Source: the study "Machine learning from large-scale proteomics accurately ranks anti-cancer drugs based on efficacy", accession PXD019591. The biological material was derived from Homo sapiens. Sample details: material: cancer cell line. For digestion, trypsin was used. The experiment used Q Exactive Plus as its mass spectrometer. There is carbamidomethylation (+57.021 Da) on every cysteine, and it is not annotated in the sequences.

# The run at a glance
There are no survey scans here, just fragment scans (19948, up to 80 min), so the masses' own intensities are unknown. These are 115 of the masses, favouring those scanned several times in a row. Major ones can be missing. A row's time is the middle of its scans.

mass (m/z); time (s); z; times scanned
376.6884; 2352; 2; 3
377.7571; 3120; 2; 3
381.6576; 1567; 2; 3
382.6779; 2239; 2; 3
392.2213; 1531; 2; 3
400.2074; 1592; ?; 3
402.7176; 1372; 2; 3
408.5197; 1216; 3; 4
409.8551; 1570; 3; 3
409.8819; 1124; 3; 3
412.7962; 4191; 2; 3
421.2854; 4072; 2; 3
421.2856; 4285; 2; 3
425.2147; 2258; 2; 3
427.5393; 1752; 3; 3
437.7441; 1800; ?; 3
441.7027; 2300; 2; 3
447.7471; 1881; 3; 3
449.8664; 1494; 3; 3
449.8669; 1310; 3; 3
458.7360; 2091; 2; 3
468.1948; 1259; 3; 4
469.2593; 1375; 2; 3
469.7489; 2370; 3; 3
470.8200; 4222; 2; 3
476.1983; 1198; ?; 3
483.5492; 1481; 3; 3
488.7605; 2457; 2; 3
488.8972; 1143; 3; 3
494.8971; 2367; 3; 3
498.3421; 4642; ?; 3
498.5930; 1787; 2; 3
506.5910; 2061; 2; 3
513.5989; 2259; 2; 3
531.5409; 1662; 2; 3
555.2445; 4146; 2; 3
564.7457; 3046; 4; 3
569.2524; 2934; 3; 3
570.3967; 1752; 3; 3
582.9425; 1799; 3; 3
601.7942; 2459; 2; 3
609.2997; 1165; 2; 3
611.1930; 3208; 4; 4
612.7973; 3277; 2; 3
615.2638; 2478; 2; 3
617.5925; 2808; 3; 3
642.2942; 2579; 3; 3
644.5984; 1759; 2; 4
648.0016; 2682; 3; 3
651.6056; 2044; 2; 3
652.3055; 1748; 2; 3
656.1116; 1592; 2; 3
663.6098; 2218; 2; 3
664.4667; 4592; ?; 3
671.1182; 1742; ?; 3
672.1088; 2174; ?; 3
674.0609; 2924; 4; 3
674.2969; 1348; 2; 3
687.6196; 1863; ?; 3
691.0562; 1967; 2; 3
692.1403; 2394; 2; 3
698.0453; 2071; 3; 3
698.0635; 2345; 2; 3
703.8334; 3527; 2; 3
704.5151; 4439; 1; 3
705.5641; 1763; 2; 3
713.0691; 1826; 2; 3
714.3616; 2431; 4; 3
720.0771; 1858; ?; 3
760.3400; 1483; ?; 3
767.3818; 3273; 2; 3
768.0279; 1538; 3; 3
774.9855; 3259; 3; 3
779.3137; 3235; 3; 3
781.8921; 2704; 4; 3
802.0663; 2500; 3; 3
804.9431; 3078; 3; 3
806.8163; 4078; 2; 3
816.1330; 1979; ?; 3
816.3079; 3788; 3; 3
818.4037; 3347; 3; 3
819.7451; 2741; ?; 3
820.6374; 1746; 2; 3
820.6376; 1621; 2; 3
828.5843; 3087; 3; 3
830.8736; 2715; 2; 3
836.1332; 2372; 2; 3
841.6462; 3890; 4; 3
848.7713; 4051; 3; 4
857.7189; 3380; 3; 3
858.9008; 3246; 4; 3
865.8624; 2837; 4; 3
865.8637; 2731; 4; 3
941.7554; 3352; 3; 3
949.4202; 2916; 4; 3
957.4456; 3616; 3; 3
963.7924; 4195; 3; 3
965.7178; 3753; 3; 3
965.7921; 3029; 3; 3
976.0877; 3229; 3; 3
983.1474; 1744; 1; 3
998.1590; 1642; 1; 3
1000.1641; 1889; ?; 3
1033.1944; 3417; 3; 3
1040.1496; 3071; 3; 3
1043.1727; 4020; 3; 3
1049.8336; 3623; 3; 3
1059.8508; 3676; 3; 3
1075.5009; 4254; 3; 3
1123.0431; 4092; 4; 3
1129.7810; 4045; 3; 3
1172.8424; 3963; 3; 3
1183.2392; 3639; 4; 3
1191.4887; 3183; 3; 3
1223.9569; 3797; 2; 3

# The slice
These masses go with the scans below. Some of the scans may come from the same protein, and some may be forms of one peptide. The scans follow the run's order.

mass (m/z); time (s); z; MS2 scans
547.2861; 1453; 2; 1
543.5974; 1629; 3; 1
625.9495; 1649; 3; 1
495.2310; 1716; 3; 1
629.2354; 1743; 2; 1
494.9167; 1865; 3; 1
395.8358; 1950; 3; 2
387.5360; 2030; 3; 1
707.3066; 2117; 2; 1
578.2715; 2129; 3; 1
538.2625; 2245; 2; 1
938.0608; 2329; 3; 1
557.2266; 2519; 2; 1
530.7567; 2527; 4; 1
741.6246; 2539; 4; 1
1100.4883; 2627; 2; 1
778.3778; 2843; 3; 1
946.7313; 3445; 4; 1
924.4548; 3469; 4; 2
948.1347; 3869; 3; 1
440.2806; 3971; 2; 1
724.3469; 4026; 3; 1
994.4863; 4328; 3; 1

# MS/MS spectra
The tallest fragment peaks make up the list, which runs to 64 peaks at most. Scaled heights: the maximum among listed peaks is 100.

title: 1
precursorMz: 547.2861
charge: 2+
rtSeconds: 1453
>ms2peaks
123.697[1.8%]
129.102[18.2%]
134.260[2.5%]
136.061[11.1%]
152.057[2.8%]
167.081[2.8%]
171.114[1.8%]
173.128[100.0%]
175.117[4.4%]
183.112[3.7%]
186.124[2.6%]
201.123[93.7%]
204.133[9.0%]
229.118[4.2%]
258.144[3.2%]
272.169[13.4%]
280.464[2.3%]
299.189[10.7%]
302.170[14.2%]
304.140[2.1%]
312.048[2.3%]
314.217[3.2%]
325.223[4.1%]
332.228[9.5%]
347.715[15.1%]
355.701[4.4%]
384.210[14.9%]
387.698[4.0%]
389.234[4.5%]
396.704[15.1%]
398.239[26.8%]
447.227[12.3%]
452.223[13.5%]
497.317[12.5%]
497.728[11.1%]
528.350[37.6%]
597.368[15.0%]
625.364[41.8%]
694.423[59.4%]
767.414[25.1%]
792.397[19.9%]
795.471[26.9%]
Match: TVTPS[+79.9663]PVKGK (firm, 99%)
Peak assignments: 129.10 y1-H2O, 173.13 a2, 183.11 b2-H2O, 186.12 y2-H2O, 201.12 b2, 204.13 y2, 299.19 y6-H3PO4^2, 302.17 b3, 314.22 y3-H2O, 325.22 int. PVK, 332.23 y3, 347.72 y7-H3PO4^2, 387.70 y7-H2O^2, 396.70 y7^2, 398.24 y8-H3PO4^2, 447.23 y8^2, 528.35 y5, 597.37 y6-H3PO4, 694.42 y7-H3PO4, 792.40 y7, 795.47 y8-H3PO4

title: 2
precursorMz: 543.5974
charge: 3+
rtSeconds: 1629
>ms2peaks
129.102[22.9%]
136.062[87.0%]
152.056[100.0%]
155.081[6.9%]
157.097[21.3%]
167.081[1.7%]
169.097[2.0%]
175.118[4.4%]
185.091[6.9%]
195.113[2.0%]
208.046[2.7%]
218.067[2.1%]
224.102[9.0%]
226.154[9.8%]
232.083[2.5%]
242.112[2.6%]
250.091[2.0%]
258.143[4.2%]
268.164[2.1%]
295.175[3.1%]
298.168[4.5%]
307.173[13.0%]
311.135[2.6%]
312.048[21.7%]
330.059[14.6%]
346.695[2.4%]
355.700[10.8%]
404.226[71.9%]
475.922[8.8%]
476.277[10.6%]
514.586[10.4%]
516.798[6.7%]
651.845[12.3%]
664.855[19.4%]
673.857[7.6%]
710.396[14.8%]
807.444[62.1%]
Match: SPGS[+79.9663]TSPKPPHTLSR (tentative, 45%); or SPGSTS[+79.9663]PKPPHTLSR (tentative, 40%); or SPGST[+79.9663]SPKPPHTLSR (speculative, 10%)
Peak assignments (first sequence): 155.08 int. PG, 157.10 a2, 167.08 b2-H2O, 175.12 y1, 185.09 b2, 195.11 int. PP, 224.10 b3-H2O, 226.15 int. PK, 242.11 b3, 298.17 y5-H2O^2, 307.17 y5^2, 311.14 b4-H3PO4, 346.70 y6-H2O^2, 355.70 y6^2, 404.23 y7^2, 476.28 y4, 514.59 y14^3, 516.80 y9^2, 673.86 y13-H3PO4^2, 710.40 y6, 807.44 y7

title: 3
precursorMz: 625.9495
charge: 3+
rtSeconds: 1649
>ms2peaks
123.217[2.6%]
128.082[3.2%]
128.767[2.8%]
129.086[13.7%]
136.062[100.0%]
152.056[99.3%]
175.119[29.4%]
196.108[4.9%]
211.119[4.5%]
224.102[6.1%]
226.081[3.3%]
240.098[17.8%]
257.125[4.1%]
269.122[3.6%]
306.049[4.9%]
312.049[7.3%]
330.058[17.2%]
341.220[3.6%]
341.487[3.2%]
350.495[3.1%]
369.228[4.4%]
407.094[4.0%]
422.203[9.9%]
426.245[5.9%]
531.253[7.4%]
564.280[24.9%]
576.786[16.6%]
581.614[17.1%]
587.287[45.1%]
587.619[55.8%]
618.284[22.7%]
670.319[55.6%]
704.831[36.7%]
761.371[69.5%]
Match: QQLS[+79.9663]PDRQPQSSGPDR (firm, 99%)
Peak assignments: 175.12 y1, 240.10 b2-NH3, 257.13 b2, 422.20 y8^2, 531.25 y5, 564.28 y10^2, 618.28 y6, 670.32 y12^2, 704.83 y13-H3PO4^2, 761.37 y14-H3PO4^2

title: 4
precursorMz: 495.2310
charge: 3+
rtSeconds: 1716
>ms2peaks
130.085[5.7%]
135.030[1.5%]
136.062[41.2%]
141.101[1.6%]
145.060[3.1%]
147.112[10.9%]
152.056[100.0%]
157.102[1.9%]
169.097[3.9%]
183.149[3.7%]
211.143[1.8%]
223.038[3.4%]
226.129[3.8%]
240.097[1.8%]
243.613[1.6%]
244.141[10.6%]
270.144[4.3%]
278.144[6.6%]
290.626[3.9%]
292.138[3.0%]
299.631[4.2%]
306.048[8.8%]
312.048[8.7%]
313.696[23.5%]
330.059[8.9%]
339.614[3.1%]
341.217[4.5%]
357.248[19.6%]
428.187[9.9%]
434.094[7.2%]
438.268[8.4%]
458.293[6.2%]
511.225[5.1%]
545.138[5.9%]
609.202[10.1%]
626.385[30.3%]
Match: RSS[+79.9663]DTSGSPATPLK (tentative, 45%); or RS[+79.9663]SDTSGSPATPLK (speculative, 25%); or RSSDTSGS[+79.9663]PATPLK (speculative, 10%); or something else (speculative, 20%)
Peak assignments (first sequence): 130.09 y1-NH3, 147.11 y1, 226.13 b2-H2O, 244.14 b2, 270.14 int. PAT, 313.70 y6^2, 357.25 y3, 428.19 b4-H3PO4, 458.29 y4, 609.20 b5-H2O, 626.39 y6

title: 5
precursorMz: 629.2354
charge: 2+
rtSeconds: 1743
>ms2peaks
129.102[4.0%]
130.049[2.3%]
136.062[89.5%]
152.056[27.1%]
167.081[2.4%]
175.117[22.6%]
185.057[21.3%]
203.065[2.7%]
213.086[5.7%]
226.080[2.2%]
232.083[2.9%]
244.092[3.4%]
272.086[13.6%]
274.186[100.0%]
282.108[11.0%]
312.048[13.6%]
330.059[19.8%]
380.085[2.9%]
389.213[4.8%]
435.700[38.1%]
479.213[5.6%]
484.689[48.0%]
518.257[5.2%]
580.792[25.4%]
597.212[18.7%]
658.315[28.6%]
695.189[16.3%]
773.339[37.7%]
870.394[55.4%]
Match: DSSPDS[+79.9663]AEDVR (firm, 99%)
Peak assignments: 175.12 y1, 185.06 b2-H2O, 203.07 b2, 213.09 int. PD, 272.09 b3-H2O, 274.19 y2, 380.09 int. PDS[+79.9663], 389.21 y3, 435.70 y8-H3PO4^2, 479.21 y9-H3PO4^2, 484.69 y8^2, 518.26 y4, 658.32 y6-H3PO4, 695.19 int. PDS[+79.9663]AED, 773.34 y7-H3PO4, 870.39 y8-H3PO4

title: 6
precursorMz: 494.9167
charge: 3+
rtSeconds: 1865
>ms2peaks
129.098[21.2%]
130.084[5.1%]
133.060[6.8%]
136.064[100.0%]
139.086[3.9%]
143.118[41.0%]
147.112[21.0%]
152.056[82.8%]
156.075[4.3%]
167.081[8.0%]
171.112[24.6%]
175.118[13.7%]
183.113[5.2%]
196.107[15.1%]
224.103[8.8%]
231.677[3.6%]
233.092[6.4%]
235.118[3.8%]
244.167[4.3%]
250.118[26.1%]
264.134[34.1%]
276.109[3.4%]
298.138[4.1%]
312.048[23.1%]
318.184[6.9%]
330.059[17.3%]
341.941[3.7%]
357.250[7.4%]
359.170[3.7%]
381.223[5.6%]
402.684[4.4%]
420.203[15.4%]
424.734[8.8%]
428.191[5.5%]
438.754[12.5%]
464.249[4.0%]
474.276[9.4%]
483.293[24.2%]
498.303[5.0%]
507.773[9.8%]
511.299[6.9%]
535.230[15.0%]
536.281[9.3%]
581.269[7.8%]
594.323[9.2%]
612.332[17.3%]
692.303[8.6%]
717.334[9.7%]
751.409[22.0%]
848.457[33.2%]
Match: AVVTS[+79.9663]PPPTTAPHK (fair, 65%); or something else (speculative, 35%)
Peak assignments: 130.08 y1-NH3, 143.12 a2, 147.11 y1, 171.11 b2, 381.22 y3, 424.73 y8^2, 464.25 y9-H2O^2, 507.77 y10-H3PO4^2, 536.28 y5-NH3, 751.41 y7, 848.46 y8

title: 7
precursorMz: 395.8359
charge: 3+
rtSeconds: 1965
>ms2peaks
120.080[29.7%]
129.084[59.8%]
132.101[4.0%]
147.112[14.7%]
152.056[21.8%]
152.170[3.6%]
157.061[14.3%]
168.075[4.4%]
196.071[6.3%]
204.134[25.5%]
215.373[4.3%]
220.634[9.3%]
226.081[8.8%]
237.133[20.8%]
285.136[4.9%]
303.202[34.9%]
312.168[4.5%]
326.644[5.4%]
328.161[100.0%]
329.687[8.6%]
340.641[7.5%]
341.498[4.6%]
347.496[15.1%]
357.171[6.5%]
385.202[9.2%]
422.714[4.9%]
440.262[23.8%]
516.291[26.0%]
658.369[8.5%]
Match: S[+79.9663]SSGEAFHVGK (tentative, 50%); or SS[+79.9663]SGEAFHVGK (tentative, 45%); or SSS[+79.9663]GEAFHVGK (speculative, 5%)
Peak assignments (first sequence): 120.08 imm F, 147.11 y1, 157.06 b2-H3PO4, 204.13 y2, 220.63 y4^2, 303.20 y3, 329.69 y6^2, 385.20 y7-H2O^2, 422.71 y8^2, 440.26 y4, 658.37 y6

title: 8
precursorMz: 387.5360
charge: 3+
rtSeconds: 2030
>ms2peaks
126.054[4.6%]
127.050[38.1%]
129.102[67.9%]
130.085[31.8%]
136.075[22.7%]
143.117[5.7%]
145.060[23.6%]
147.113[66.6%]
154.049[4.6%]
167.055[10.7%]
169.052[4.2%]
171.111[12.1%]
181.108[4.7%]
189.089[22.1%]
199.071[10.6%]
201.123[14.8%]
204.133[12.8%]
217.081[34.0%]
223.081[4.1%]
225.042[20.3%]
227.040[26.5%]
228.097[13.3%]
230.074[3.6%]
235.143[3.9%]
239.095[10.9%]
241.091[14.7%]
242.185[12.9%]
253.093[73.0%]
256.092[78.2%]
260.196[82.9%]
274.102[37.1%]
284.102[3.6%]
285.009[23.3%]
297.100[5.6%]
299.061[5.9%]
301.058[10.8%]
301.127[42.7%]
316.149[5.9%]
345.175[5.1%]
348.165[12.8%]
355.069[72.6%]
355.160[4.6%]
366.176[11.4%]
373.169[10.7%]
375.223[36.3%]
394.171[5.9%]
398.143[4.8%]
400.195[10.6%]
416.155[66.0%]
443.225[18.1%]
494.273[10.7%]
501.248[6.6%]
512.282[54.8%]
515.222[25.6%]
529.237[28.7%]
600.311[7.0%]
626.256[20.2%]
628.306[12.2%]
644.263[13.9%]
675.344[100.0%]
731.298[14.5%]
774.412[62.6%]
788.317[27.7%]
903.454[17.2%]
Match: unassigned

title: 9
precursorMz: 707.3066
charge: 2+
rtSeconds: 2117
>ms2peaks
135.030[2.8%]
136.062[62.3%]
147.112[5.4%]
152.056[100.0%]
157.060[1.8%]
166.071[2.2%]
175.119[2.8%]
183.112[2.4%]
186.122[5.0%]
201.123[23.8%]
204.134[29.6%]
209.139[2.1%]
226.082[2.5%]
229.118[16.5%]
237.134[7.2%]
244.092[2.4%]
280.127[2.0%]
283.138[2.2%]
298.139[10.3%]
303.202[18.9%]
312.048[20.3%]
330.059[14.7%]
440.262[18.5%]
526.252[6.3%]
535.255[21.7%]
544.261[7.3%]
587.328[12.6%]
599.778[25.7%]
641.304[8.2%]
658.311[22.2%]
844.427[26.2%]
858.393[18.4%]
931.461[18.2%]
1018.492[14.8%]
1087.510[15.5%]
Match: VES[+79.9663]SSGEAFHVGK (firm, 98%)
Peak assignments: 147.11 y1, 186.12 y2-H2O, 201.12 a2, 204.13 y2, 209.14 int. HV-CO, 229.12 b2, 237.13 int. HV, 298.14 b3-H3PO4, 303.20 y3, 440.26 y4, 544.26 y11-H3PO4^2, 587.33 y5, 658.31 parent-H3PO4^2, 844.43 y8, 931.46 y9, 1018.49 y10, 1087.51 y11-H3PO4

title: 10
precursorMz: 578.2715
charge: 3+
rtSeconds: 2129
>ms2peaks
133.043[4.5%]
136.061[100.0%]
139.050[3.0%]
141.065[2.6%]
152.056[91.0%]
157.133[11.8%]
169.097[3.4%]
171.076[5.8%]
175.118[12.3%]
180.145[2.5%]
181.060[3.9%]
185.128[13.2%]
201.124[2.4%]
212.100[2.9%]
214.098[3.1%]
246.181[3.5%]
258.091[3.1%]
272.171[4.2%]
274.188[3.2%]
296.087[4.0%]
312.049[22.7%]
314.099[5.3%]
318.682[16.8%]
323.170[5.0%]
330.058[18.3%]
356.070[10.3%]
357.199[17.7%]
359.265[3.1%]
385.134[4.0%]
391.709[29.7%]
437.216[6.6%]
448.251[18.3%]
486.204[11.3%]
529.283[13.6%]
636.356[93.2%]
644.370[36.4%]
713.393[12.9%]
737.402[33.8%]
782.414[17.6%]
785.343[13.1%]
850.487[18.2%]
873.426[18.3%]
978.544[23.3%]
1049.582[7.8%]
Match: AS[+79.9663]TDAGTAGALTPQHVR (fair, 70%); or AST[+79.9663]DAGTAGALTPQHVR (speculative, 20%)
Peak assignments (first sequence): 141.07 b2-H3PO4, 175.12 y1, 274.19 y2, 318.68 y5^2, 636.36 y5, 737.40 y6, 785.34 b10-H3PO4, 850.49 y7, 978.54 y9, 1049.58 y10

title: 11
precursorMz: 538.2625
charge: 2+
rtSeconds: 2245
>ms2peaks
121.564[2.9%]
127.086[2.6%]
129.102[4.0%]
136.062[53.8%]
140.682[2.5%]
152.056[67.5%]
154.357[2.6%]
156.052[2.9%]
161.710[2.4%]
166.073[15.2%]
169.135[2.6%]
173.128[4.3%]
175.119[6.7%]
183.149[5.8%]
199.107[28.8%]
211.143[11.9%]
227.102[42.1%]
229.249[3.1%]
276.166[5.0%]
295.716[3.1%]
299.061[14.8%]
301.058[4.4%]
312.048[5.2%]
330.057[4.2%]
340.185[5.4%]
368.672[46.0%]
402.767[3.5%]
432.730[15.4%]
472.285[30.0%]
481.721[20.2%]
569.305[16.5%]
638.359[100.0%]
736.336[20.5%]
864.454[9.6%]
Match: IPEPS[+79.9663]PVTR (firm, 99%)
Peak assignments: 175.12 y1, 183.15 a2, 199.11 int. PE-CO, 211.14 b2, 227.10 int. PE, 276.17 y2, 340.19 b3, 368.67 y6^2, 432.73 y8-H3PO4^2, 472.29 y4, 481.72 y8^2, 638.36 y6-H3PO4, 736.34 y6, 864.45 y8-H3PO4

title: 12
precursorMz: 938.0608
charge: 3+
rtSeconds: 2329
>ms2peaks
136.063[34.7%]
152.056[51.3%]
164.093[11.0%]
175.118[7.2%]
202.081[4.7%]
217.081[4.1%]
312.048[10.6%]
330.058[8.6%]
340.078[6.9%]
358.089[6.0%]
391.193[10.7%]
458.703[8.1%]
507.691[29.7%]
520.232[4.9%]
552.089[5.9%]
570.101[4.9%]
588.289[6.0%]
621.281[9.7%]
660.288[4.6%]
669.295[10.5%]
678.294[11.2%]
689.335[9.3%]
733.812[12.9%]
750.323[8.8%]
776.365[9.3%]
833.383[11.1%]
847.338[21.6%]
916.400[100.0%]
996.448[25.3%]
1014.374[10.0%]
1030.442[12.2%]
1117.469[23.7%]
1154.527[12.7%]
Match: RGPNYTSGYGTNSELSNPS[+79.9663]ETESER (firm, 98%)
Peak assignments: 175.12 y1, 202.08 int. NS, 217.08 int. SE, 391.19 y3, 458.70 y8-H3PO4^2, 507.69 y8^2, 520.23 y4, 588.29 b5, 621.28 y5, 669.30 b13-H2O^2, 678.29 b13^2, 689.34 b6, 733.81 b14-H2O^2, 750.32 y6, 776.37 b7, 833.38 b8, 916.40 y8-H3PO4, 996.45 b9, 1014.37 y8, 1030.44 y9-H3PO4, 1117.47 y10-H3PO4, 1154.53 b11

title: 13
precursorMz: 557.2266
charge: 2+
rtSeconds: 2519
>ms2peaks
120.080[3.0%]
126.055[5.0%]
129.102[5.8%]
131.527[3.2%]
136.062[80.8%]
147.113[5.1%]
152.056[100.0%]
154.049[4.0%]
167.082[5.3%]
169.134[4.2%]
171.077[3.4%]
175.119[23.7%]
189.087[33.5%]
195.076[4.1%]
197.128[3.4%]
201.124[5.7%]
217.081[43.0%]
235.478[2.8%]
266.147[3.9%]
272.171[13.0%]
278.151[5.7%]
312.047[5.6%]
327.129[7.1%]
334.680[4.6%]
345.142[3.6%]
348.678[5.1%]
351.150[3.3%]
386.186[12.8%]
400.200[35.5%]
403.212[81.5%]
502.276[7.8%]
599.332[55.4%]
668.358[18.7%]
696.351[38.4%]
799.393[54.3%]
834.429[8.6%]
Match: SEMS[+79.9663]PVPMR (firm, 99%)
Peak assignments: 169.13 int. PV-CO, 175.12 y1, 189.09 a2, 197.13 int. PV, 217.08 b2, 334.68 y6-H3PO4^2, 386.19 y3-NH3, 400.20 y7-H3PO4^2, 403.21 y3, 502.28 y4, 599.33 y5, 668.36 y6-H3PO4, 799.39 y7-H3PO4

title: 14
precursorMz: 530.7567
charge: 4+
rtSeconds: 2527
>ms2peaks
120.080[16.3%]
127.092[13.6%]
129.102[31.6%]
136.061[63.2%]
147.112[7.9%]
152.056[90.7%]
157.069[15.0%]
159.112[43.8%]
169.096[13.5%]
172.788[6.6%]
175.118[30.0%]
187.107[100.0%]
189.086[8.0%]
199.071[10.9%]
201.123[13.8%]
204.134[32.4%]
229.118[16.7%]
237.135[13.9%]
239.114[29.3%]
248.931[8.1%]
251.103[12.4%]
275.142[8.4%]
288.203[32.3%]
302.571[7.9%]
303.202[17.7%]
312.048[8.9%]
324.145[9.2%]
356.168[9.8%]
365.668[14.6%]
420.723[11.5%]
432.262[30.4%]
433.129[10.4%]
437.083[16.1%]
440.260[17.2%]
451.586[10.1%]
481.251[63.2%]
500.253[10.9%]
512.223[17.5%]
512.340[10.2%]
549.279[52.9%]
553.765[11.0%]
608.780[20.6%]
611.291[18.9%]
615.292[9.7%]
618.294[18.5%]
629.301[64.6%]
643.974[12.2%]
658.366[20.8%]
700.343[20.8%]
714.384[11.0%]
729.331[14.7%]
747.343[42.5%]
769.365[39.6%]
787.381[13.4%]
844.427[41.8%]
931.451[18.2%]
Against scan 9, this peptide measures about 706.40 Da heavier. Recurring here: that scan's y1, y2, y3, y4, y8 and y9.
Match: HTFSGVASVESSSGEAFHVGK (firm, 99%)
Peak assignments: 120.08 imm F, 129.10 y1-H2O, 147.11 y1, 187.11 y2-NH3, 204.13 y2, 239.11 b2, 303.20 y3, 440.26 y4, 512.22 b5-H2O, 608.78 y12-H2O^2, 611.29 b6-H2O, 629.30 b6, 658.37 y6, 700.34 b7, 769.37 b8-H2O, 787.38 b8, 844.43 y8, 931.45 y9

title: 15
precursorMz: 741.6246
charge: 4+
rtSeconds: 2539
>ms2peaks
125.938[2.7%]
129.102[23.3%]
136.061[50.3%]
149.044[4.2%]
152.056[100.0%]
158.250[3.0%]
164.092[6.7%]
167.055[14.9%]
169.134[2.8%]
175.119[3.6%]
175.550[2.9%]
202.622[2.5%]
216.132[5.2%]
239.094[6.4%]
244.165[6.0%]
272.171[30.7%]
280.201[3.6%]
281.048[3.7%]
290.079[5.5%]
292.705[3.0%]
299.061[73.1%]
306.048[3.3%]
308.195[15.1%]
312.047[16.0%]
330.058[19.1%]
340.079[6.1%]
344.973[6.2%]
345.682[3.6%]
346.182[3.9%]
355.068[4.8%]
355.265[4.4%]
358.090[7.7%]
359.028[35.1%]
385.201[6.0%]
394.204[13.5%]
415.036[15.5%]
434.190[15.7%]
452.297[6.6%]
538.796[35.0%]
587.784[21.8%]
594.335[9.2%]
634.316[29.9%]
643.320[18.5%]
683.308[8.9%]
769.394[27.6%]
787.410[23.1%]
Match: VSKPSQLQAHTPASQQTPPLPPYAS[+79.9663]PR (speculative, 35%); or VSKPSQLQAHTPASQQT[+79.9663]PPLPPYASPR (speculative, 20%); or something else (tentative, 45%)
Peak assignments (first sequence): 175.12 y1, 272.17 y2, 385.20 y7-H3PO4^2, 434.19 y7^2, 538.80 b10^2, 587.78 y10^2, 769.39 y7-H3PO4

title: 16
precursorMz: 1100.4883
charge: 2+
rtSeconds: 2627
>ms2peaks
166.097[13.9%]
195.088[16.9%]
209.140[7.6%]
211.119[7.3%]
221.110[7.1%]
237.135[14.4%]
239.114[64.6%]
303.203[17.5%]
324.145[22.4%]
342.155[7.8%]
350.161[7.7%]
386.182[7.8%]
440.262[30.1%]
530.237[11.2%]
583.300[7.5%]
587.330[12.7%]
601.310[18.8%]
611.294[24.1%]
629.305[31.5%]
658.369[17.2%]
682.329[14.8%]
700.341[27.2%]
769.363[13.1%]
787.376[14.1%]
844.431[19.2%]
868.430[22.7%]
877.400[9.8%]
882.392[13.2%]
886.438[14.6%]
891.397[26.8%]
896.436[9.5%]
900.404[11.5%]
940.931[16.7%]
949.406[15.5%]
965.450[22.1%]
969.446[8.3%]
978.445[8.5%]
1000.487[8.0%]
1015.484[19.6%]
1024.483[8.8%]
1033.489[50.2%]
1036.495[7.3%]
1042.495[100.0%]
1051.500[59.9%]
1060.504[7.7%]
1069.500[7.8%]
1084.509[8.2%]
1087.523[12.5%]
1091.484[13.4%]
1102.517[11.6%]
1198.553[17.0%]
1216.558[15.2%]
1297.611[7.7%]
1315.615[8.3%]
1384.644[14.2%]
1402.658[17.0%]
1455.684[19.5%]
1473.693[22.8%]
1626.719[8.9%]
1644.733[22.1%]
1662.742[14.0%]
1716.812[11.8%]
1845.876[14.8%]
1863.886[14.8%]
Against scan 14, the neutral mass is about 79.96 Da heavier. The peaks in common include scan 14's b2, b6, b7, b8, y3, y4, y6 and y8.
Match: HTFSGVASVESSS[+79.9663]GEAFHVGK (fair, 75%); or HTFSGVASVESS[+79.9663]SGEAFHVGK (speculative, 20%)
Peak assignments (first sequence): 209.14 int. HV-CO, 211.12 a2, 237.14 int. HV, 239.11 b2, 303.20 y3, 386.18 b3, 440.26 y4, 530.24 b5, 587.33 y5, 601.31 a6, 611.29 b6-H2O, 629.31 b6, 658.37 y6, 682.33 b7-H2O, 700.34 b7, 769.36 b8-H2O, 787.38 b8, 844.43 y8, 868.43 b9-H2O, 886.44 b9, 900.40 b18-H3PO4^2, 978.45 b20-H3PO4^2, 1000.49 y10-H3PO4, 1015.48 b10, 1051.50 parent-H3PO4^2, 1084.51 b11-H2O, 1087.52 y11-H3PO4, 1091.48 parent-H2O^2, 1102.52 b11, 1216.56 y12-H3PO4, 1402.66 y14-H3PO4, 1473.69 y15-H3PO4, 1662.74 b17-H3PO4, 1716.81 y18-H3PO4, 1863.89 y19-H3PO4

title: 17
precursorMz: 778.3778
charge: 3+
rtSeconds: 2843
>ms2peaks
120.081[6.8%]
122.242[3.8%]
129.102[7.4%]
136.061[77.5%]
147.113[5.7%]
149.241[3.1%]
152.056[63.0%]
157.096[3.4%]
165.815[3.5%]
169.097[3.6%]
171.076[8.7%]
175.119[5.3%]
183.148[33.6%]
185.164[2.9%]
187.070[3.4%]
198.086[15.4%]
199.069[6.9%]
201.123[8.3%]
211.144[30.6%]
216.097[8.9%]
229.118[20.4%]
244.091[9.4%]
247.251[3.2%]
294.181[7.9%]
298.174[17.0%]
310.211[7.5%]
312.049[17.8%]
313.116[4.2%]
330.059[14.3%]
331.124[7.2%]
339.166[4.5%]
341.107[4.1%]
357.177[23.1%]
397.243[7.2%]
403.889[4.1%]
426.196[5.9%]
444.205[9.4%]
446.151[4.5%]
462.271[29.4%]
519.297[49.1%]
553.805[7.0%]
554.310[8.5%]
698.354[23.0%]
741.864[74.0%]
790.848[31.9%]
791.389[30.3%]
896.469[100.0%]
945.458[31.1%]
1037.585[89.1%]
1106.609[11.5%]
Match: LDQSPLVSSSDS[+79.9663]PPRPQPAFK (good, 95%)
Peak assignments: 120.08 imm F, 129.10 y1-H2O, 147.11 y1, 169.10 int. PA, 183.15 int. PL-CO, 198.09 int. QS-H2O, 201.12 a2, 211.14 int. PL, 216.10 int. QS, 229.12 b2, 244.09 int. DQ, 294.18 y2, 298.17 int. SPL, 310.21 int. PLV, 313.12 int. DQS-H2O, 331.12 int. DQS, 339.17 b3-H2O, 357.18 b3, 397.24 int. SPLV, 426.20 b4-H2O, 444.21 b4, 462.27 y4, 519.30 y9^2, 553.81 y10-H3PO4^2, 554.31 y10-H3PO4^2 13C, 698.35 y13-H3PO4^2, 741.86 y14-H3PO4^2, 896.47 y17-H3PO4^2, 945.46 y17^2, 1037.59 y9, 1106.61 y10-H3PO4

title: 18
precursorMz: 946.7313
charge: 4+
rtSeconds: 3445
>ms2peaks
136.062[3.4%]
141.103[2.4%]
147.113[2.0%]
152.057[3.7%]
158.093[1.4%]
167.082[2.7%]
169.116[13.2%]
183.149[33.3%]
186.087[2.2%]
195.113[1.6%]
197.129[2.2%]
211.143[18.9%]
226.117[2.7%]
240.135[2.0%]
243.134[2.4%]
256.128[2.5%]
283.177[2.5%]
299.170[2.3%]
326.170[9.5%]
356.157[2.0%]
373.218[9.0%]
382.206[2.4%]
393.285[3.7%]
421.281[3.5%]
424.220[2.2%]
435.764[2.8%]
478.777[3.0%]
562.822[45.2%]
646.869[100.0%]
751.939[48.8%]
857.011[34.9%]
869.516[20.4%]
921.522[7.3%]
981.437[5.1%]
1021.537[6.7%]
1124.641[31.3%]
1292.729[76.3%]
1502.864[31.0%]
Match: GSNPLDGRDS[+79.9663]PSAGGPVGQLEPIPIPAPASPGTRPTLK (fair, 75%); or GSNPLDGRDSPS[+79.9663]AGGPVGQLEPIPIPAPASPGTRPTLK (speculative, 5%); or something else (speculative, 20%)
Peak assignments (first sequence): 147.11 y1, 158.09 int. GQ-CO, 183.15 int. PL-CO, 186.09 int. GQ, 197.13 int. PV, 211.14 int. PL, 240.14 int. APA, 243.13 int. LE, 256.13 int. PSA, 299.17 int. GQL, 326.17 int. PLD, 356.16 b4, 382.21 int. PVGQ, 421.28 int. PIPI, 424.22 int. PAPAS, 478.78 y9^2, 562.82 y11^2, 646.87 y13^2, 751.94 y15^2, 857.01 y17^2, 869.52 y8, 921.52 y18^2, 981.44 b10-H3PO4, 1124.64 y11, 1292.73 y13, 1502.86 y15

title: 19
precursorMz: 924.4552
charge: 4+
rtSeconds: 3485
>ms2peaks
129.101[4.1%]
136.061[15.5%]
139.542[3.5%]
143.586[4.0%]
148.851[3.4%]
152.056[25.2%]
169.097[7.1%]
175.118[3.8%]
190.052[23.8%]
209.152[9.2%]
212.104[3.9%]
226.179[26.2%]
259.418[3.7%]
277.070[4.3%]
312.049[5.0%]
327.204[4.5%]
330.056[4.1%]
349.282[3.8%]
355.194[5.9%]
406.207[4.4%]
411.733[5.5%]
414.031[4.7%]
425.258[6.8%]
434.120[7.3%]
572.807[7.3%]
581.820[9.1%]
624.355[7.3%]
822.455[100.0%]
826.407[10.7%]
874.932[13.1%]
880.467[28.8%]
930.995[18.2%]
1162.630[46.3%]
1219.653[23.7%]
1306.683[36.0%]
Match: AHSS[+79.9663]PASLQLGAVS[+79.9663]PGTLTPTGVVSGPAATPTAQHLR (tentative, 40%); or AHS[+79.9663]SPASLQLGAVS[+79.9663]PGTLTPTGVVSGPAATPTAQHLR (speculative, 15%); or AHSSPAS[+79.9663]LQLGAVS[+79.9663]PGTLTPTGVVSGPAATPTAQHLR (speculative, 10%); or AHS[+79.9663]S[+79.9663]PASLQLGAVSPGTLTPTGVVSGPAATPTAQHLR (speculative, 5%); or something else (speculative, 30%)
Peak assignments (first sequence): 169.10 int. PA, 175.12 y1, 355.19 int. PTGV, 411.73 y7^2, 425.26 y3, 572.81 y11-H2O^2, 581.82 y11^2, 624.36 y5, 822.46 y7, 880.47 y18^2, 931.00 y19^2, 1162.63 y11, 1219.65 y12, 1306.68 y13

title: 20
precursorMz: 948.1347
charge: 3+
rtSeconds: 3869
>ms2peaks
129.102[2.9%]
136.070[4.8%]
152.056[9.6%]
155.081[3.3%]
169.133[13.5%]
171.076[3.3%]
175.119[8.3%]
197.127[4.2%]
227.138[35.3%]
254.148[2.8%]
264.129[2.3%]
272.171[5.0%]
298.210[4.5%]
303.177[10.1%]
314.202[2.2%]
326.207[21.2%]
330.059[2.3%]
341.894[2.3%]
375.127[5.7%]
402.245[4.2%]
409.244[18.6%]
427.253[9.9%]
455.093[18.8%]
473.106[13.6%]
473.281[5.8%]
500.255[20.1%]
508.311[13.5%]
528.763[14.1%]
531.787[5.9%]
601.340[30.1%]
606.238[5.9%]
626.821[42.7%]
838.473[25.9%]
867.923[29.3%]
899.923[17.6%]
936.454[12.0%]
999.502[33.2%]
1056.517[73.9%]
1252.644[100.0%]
Match: [+42.0106]-ALVTVSRS[+79.9663]PPGSGASTPVGPWDQAVQR (fair, 70%); or [+42.0106]-ALVTVS[+79.9663]RSPPGSGASTPVGPWDQAVQR (speculative, 15%); or something else (speculative, 15%)
Peak assignments (first sequence): 155.08 int. PG, 169.13 int. PV-CO, 175.12 y1, 197.13 int. PV, 227.14 b2, 254.15 int. PVG, 298.21 a3, 303.18 y2, 326.21 b3, 402.25 y3, 409.24 b4-H2O, 427.25 b4, 473.28 y4, 500.26 y8^2, 508.31 b5-H2O, 528.76 y9^2, 601.34 y5, 626.82 y11^2, 838.47 b8-H3PO4, 936.45 b8, 999.50 y8, 1056.52 y9, 1252.64 y11

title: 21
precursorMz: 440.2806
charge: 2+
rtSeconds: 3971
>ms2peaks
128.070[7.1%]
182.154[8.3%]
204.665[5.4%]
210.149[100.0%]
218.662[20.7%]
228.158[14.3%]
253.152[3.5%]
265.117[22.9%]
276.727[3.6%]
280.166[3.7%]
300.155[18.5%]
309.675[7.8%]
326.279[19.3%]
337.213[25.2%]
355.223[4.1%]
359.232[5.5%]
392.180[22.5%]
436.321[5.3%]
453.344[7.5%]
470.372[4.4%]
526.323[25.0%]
Match: not identified

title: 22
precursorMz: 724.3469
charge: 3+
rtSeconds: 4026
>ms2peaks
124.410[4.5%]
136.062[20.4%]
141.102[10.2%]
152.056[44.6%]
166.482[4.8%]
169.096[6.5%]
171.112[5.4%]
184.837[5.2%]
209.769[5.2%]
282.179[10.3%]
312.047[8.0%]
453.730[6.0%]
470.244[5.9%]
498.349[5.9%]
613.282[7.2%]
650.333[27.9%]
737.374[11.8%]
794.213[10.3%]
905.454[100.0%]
Match: S[+79.9663]VLCSTPTINIPASPFMQK (fair, 65%); or SVLCST[+79.9663]PTINIPASPFMQK (speculative, 15%); or SVLCS[+79.9663]TPTINIPASPFMQK (speculative, 5%); or something else (speculative, 15%)
Peak assignments (first sequence): 169.10 b2-H3PO4, 282.18 b3-H3PO4, 650.33 y5, 737.37 y6, 905.45 y8

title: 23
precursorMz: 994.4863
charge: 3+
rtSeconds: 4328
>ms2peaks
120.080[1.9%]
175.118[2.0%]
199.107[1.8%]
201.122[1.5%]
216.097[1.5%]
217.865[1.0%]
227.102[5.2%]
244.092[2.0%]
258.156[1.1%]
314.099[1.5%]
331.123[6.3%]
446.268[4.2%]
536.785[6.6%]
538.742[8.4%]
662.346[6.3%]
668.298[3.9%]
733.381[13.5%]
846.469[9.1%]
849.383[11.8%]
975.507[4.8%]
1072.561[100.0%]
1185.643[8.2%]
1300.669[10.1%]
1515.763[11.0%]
Match: TRS[+79.9663]PDVISSASTALSQDIPEIASEALSR (fair, 80%); or something else (speculative, 20%)
Peak assignments: 175.12 y1, 199.11 int. PE-CO, 201.12 int. IS, 216.10 int. SQ, 227.10 int. PE, 244.09 int. QD, 258.16 b2, 331.12 int. SQD, 446.27 y4, 536.79 y10^2, 538.74 b10-H2O^2, 662.35 y6, 668.30 b13-H2O^2, 733.38 y7, 846.47 y8, 849.38 b7, 975.51 y9, 1072.56 y10, 1185.64 y11, 1300.67 y12, 1515.76 y14

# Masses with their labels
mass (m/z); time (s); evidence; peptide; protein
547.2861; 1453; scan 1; TVTPS[+79.9663]PVKGK; NUCKS1
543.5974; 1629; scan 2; SPGS[+79.9663]TSPKPPHTLSR (site uncertain); RRP8
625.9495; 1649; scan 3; QQLS[+79.9663]PDRQPQSSGPDR; KIF13A
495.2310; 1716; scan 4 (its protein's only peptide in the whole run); RSS[+79.9663]DTSGSPATPLK (site uncertain); APBB1IP (rests on one peptide)
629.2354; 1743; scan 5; DSSPDS[+79.9663]AEDVR; AHSG of Bos taurus, a contaminant
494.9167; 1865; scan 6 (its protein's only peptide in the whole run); AVVTS[+79.9663]PPPTTAPHK (uncertain); ADD1, if the peptide is right (rests on one peptide)
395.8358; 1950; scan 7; S[+79.9663]SSGEAFHVGK (site uncertain); AHSG of Bos taurus, a contaminant
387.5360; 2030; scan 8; not assigned; -
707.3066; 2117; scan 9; VES[+79.9663]SSGEAFHVGK; AHSG of Bos taurus, a contaminant
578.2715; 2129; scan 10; AS[+79.9663]TDAGTAGALTPQHVR (site uncertain); YAP1
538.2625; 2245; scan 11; IPEPS[+79.9663]PVTR; KIF21A
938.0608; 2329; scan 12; RGPNYTSGYGTNSELSNPS[+79.9663]ETESER; FXR1
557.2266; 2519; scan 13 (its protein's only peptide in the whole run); SEMS[+79.9663]PVPMR; RAPGEF6 (rests on one peptide)
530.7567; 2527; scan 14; HTFSGVASVESSSGEAFHVGK; AHSG of Bos taurus, a contaminant
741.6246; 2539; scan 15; VSKPSQLQAHTPASQQTPPLPPYAS[+79.9663]PR (only a guess); SIN3A, if the peptide is right
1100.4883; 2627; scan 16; HTFSGVASVESSS[+79.9663]GEAFHVGK (site uncertain); AHSG of Bos taurus, a contaminant
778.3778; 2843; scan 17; LDQSPLVSSSDS[+79.9663]PPRPQPAFK; RTN4
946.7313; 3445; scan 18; GSNPLDGRDS[+79.9663]PSAGGPVGQLEPIPIPAPASPGTRPTLK (site uncertain); ARHGEF17
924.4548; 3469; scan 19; AHSS[+79.9663]PASLQLGAVS[+79.9663]PGTLTPTGVVSGPAATPTAQHLR (only a guess); YAP1, if the peptide is right
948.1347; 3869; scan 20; [+42.0106]-ALVTVSRS[+79.9663]PPGSGASTPVGPWDQAVQR (site uncertain); SSH3
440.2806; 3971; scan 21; not assigned; -
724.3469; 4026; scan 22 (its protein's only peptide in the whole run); S[+79.9663]VLCSTPTINIPASPFMQK (site uncertain); PBK (rests on one peptide)
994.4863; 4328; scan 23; TRS[+79.9663]PDVISSASTALSQDIPEIASEALSR (uncertain); EDC4, if the peptide is right

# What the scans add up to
- Scans 5, 7, 9, 14 and 16: 4 peptides of Alpha-2-HS-glycoprotein (AHSG, P12763, Bos taurus), a common contaminant. These scans cover residues 133-143 and 313-333 of its 359 residues.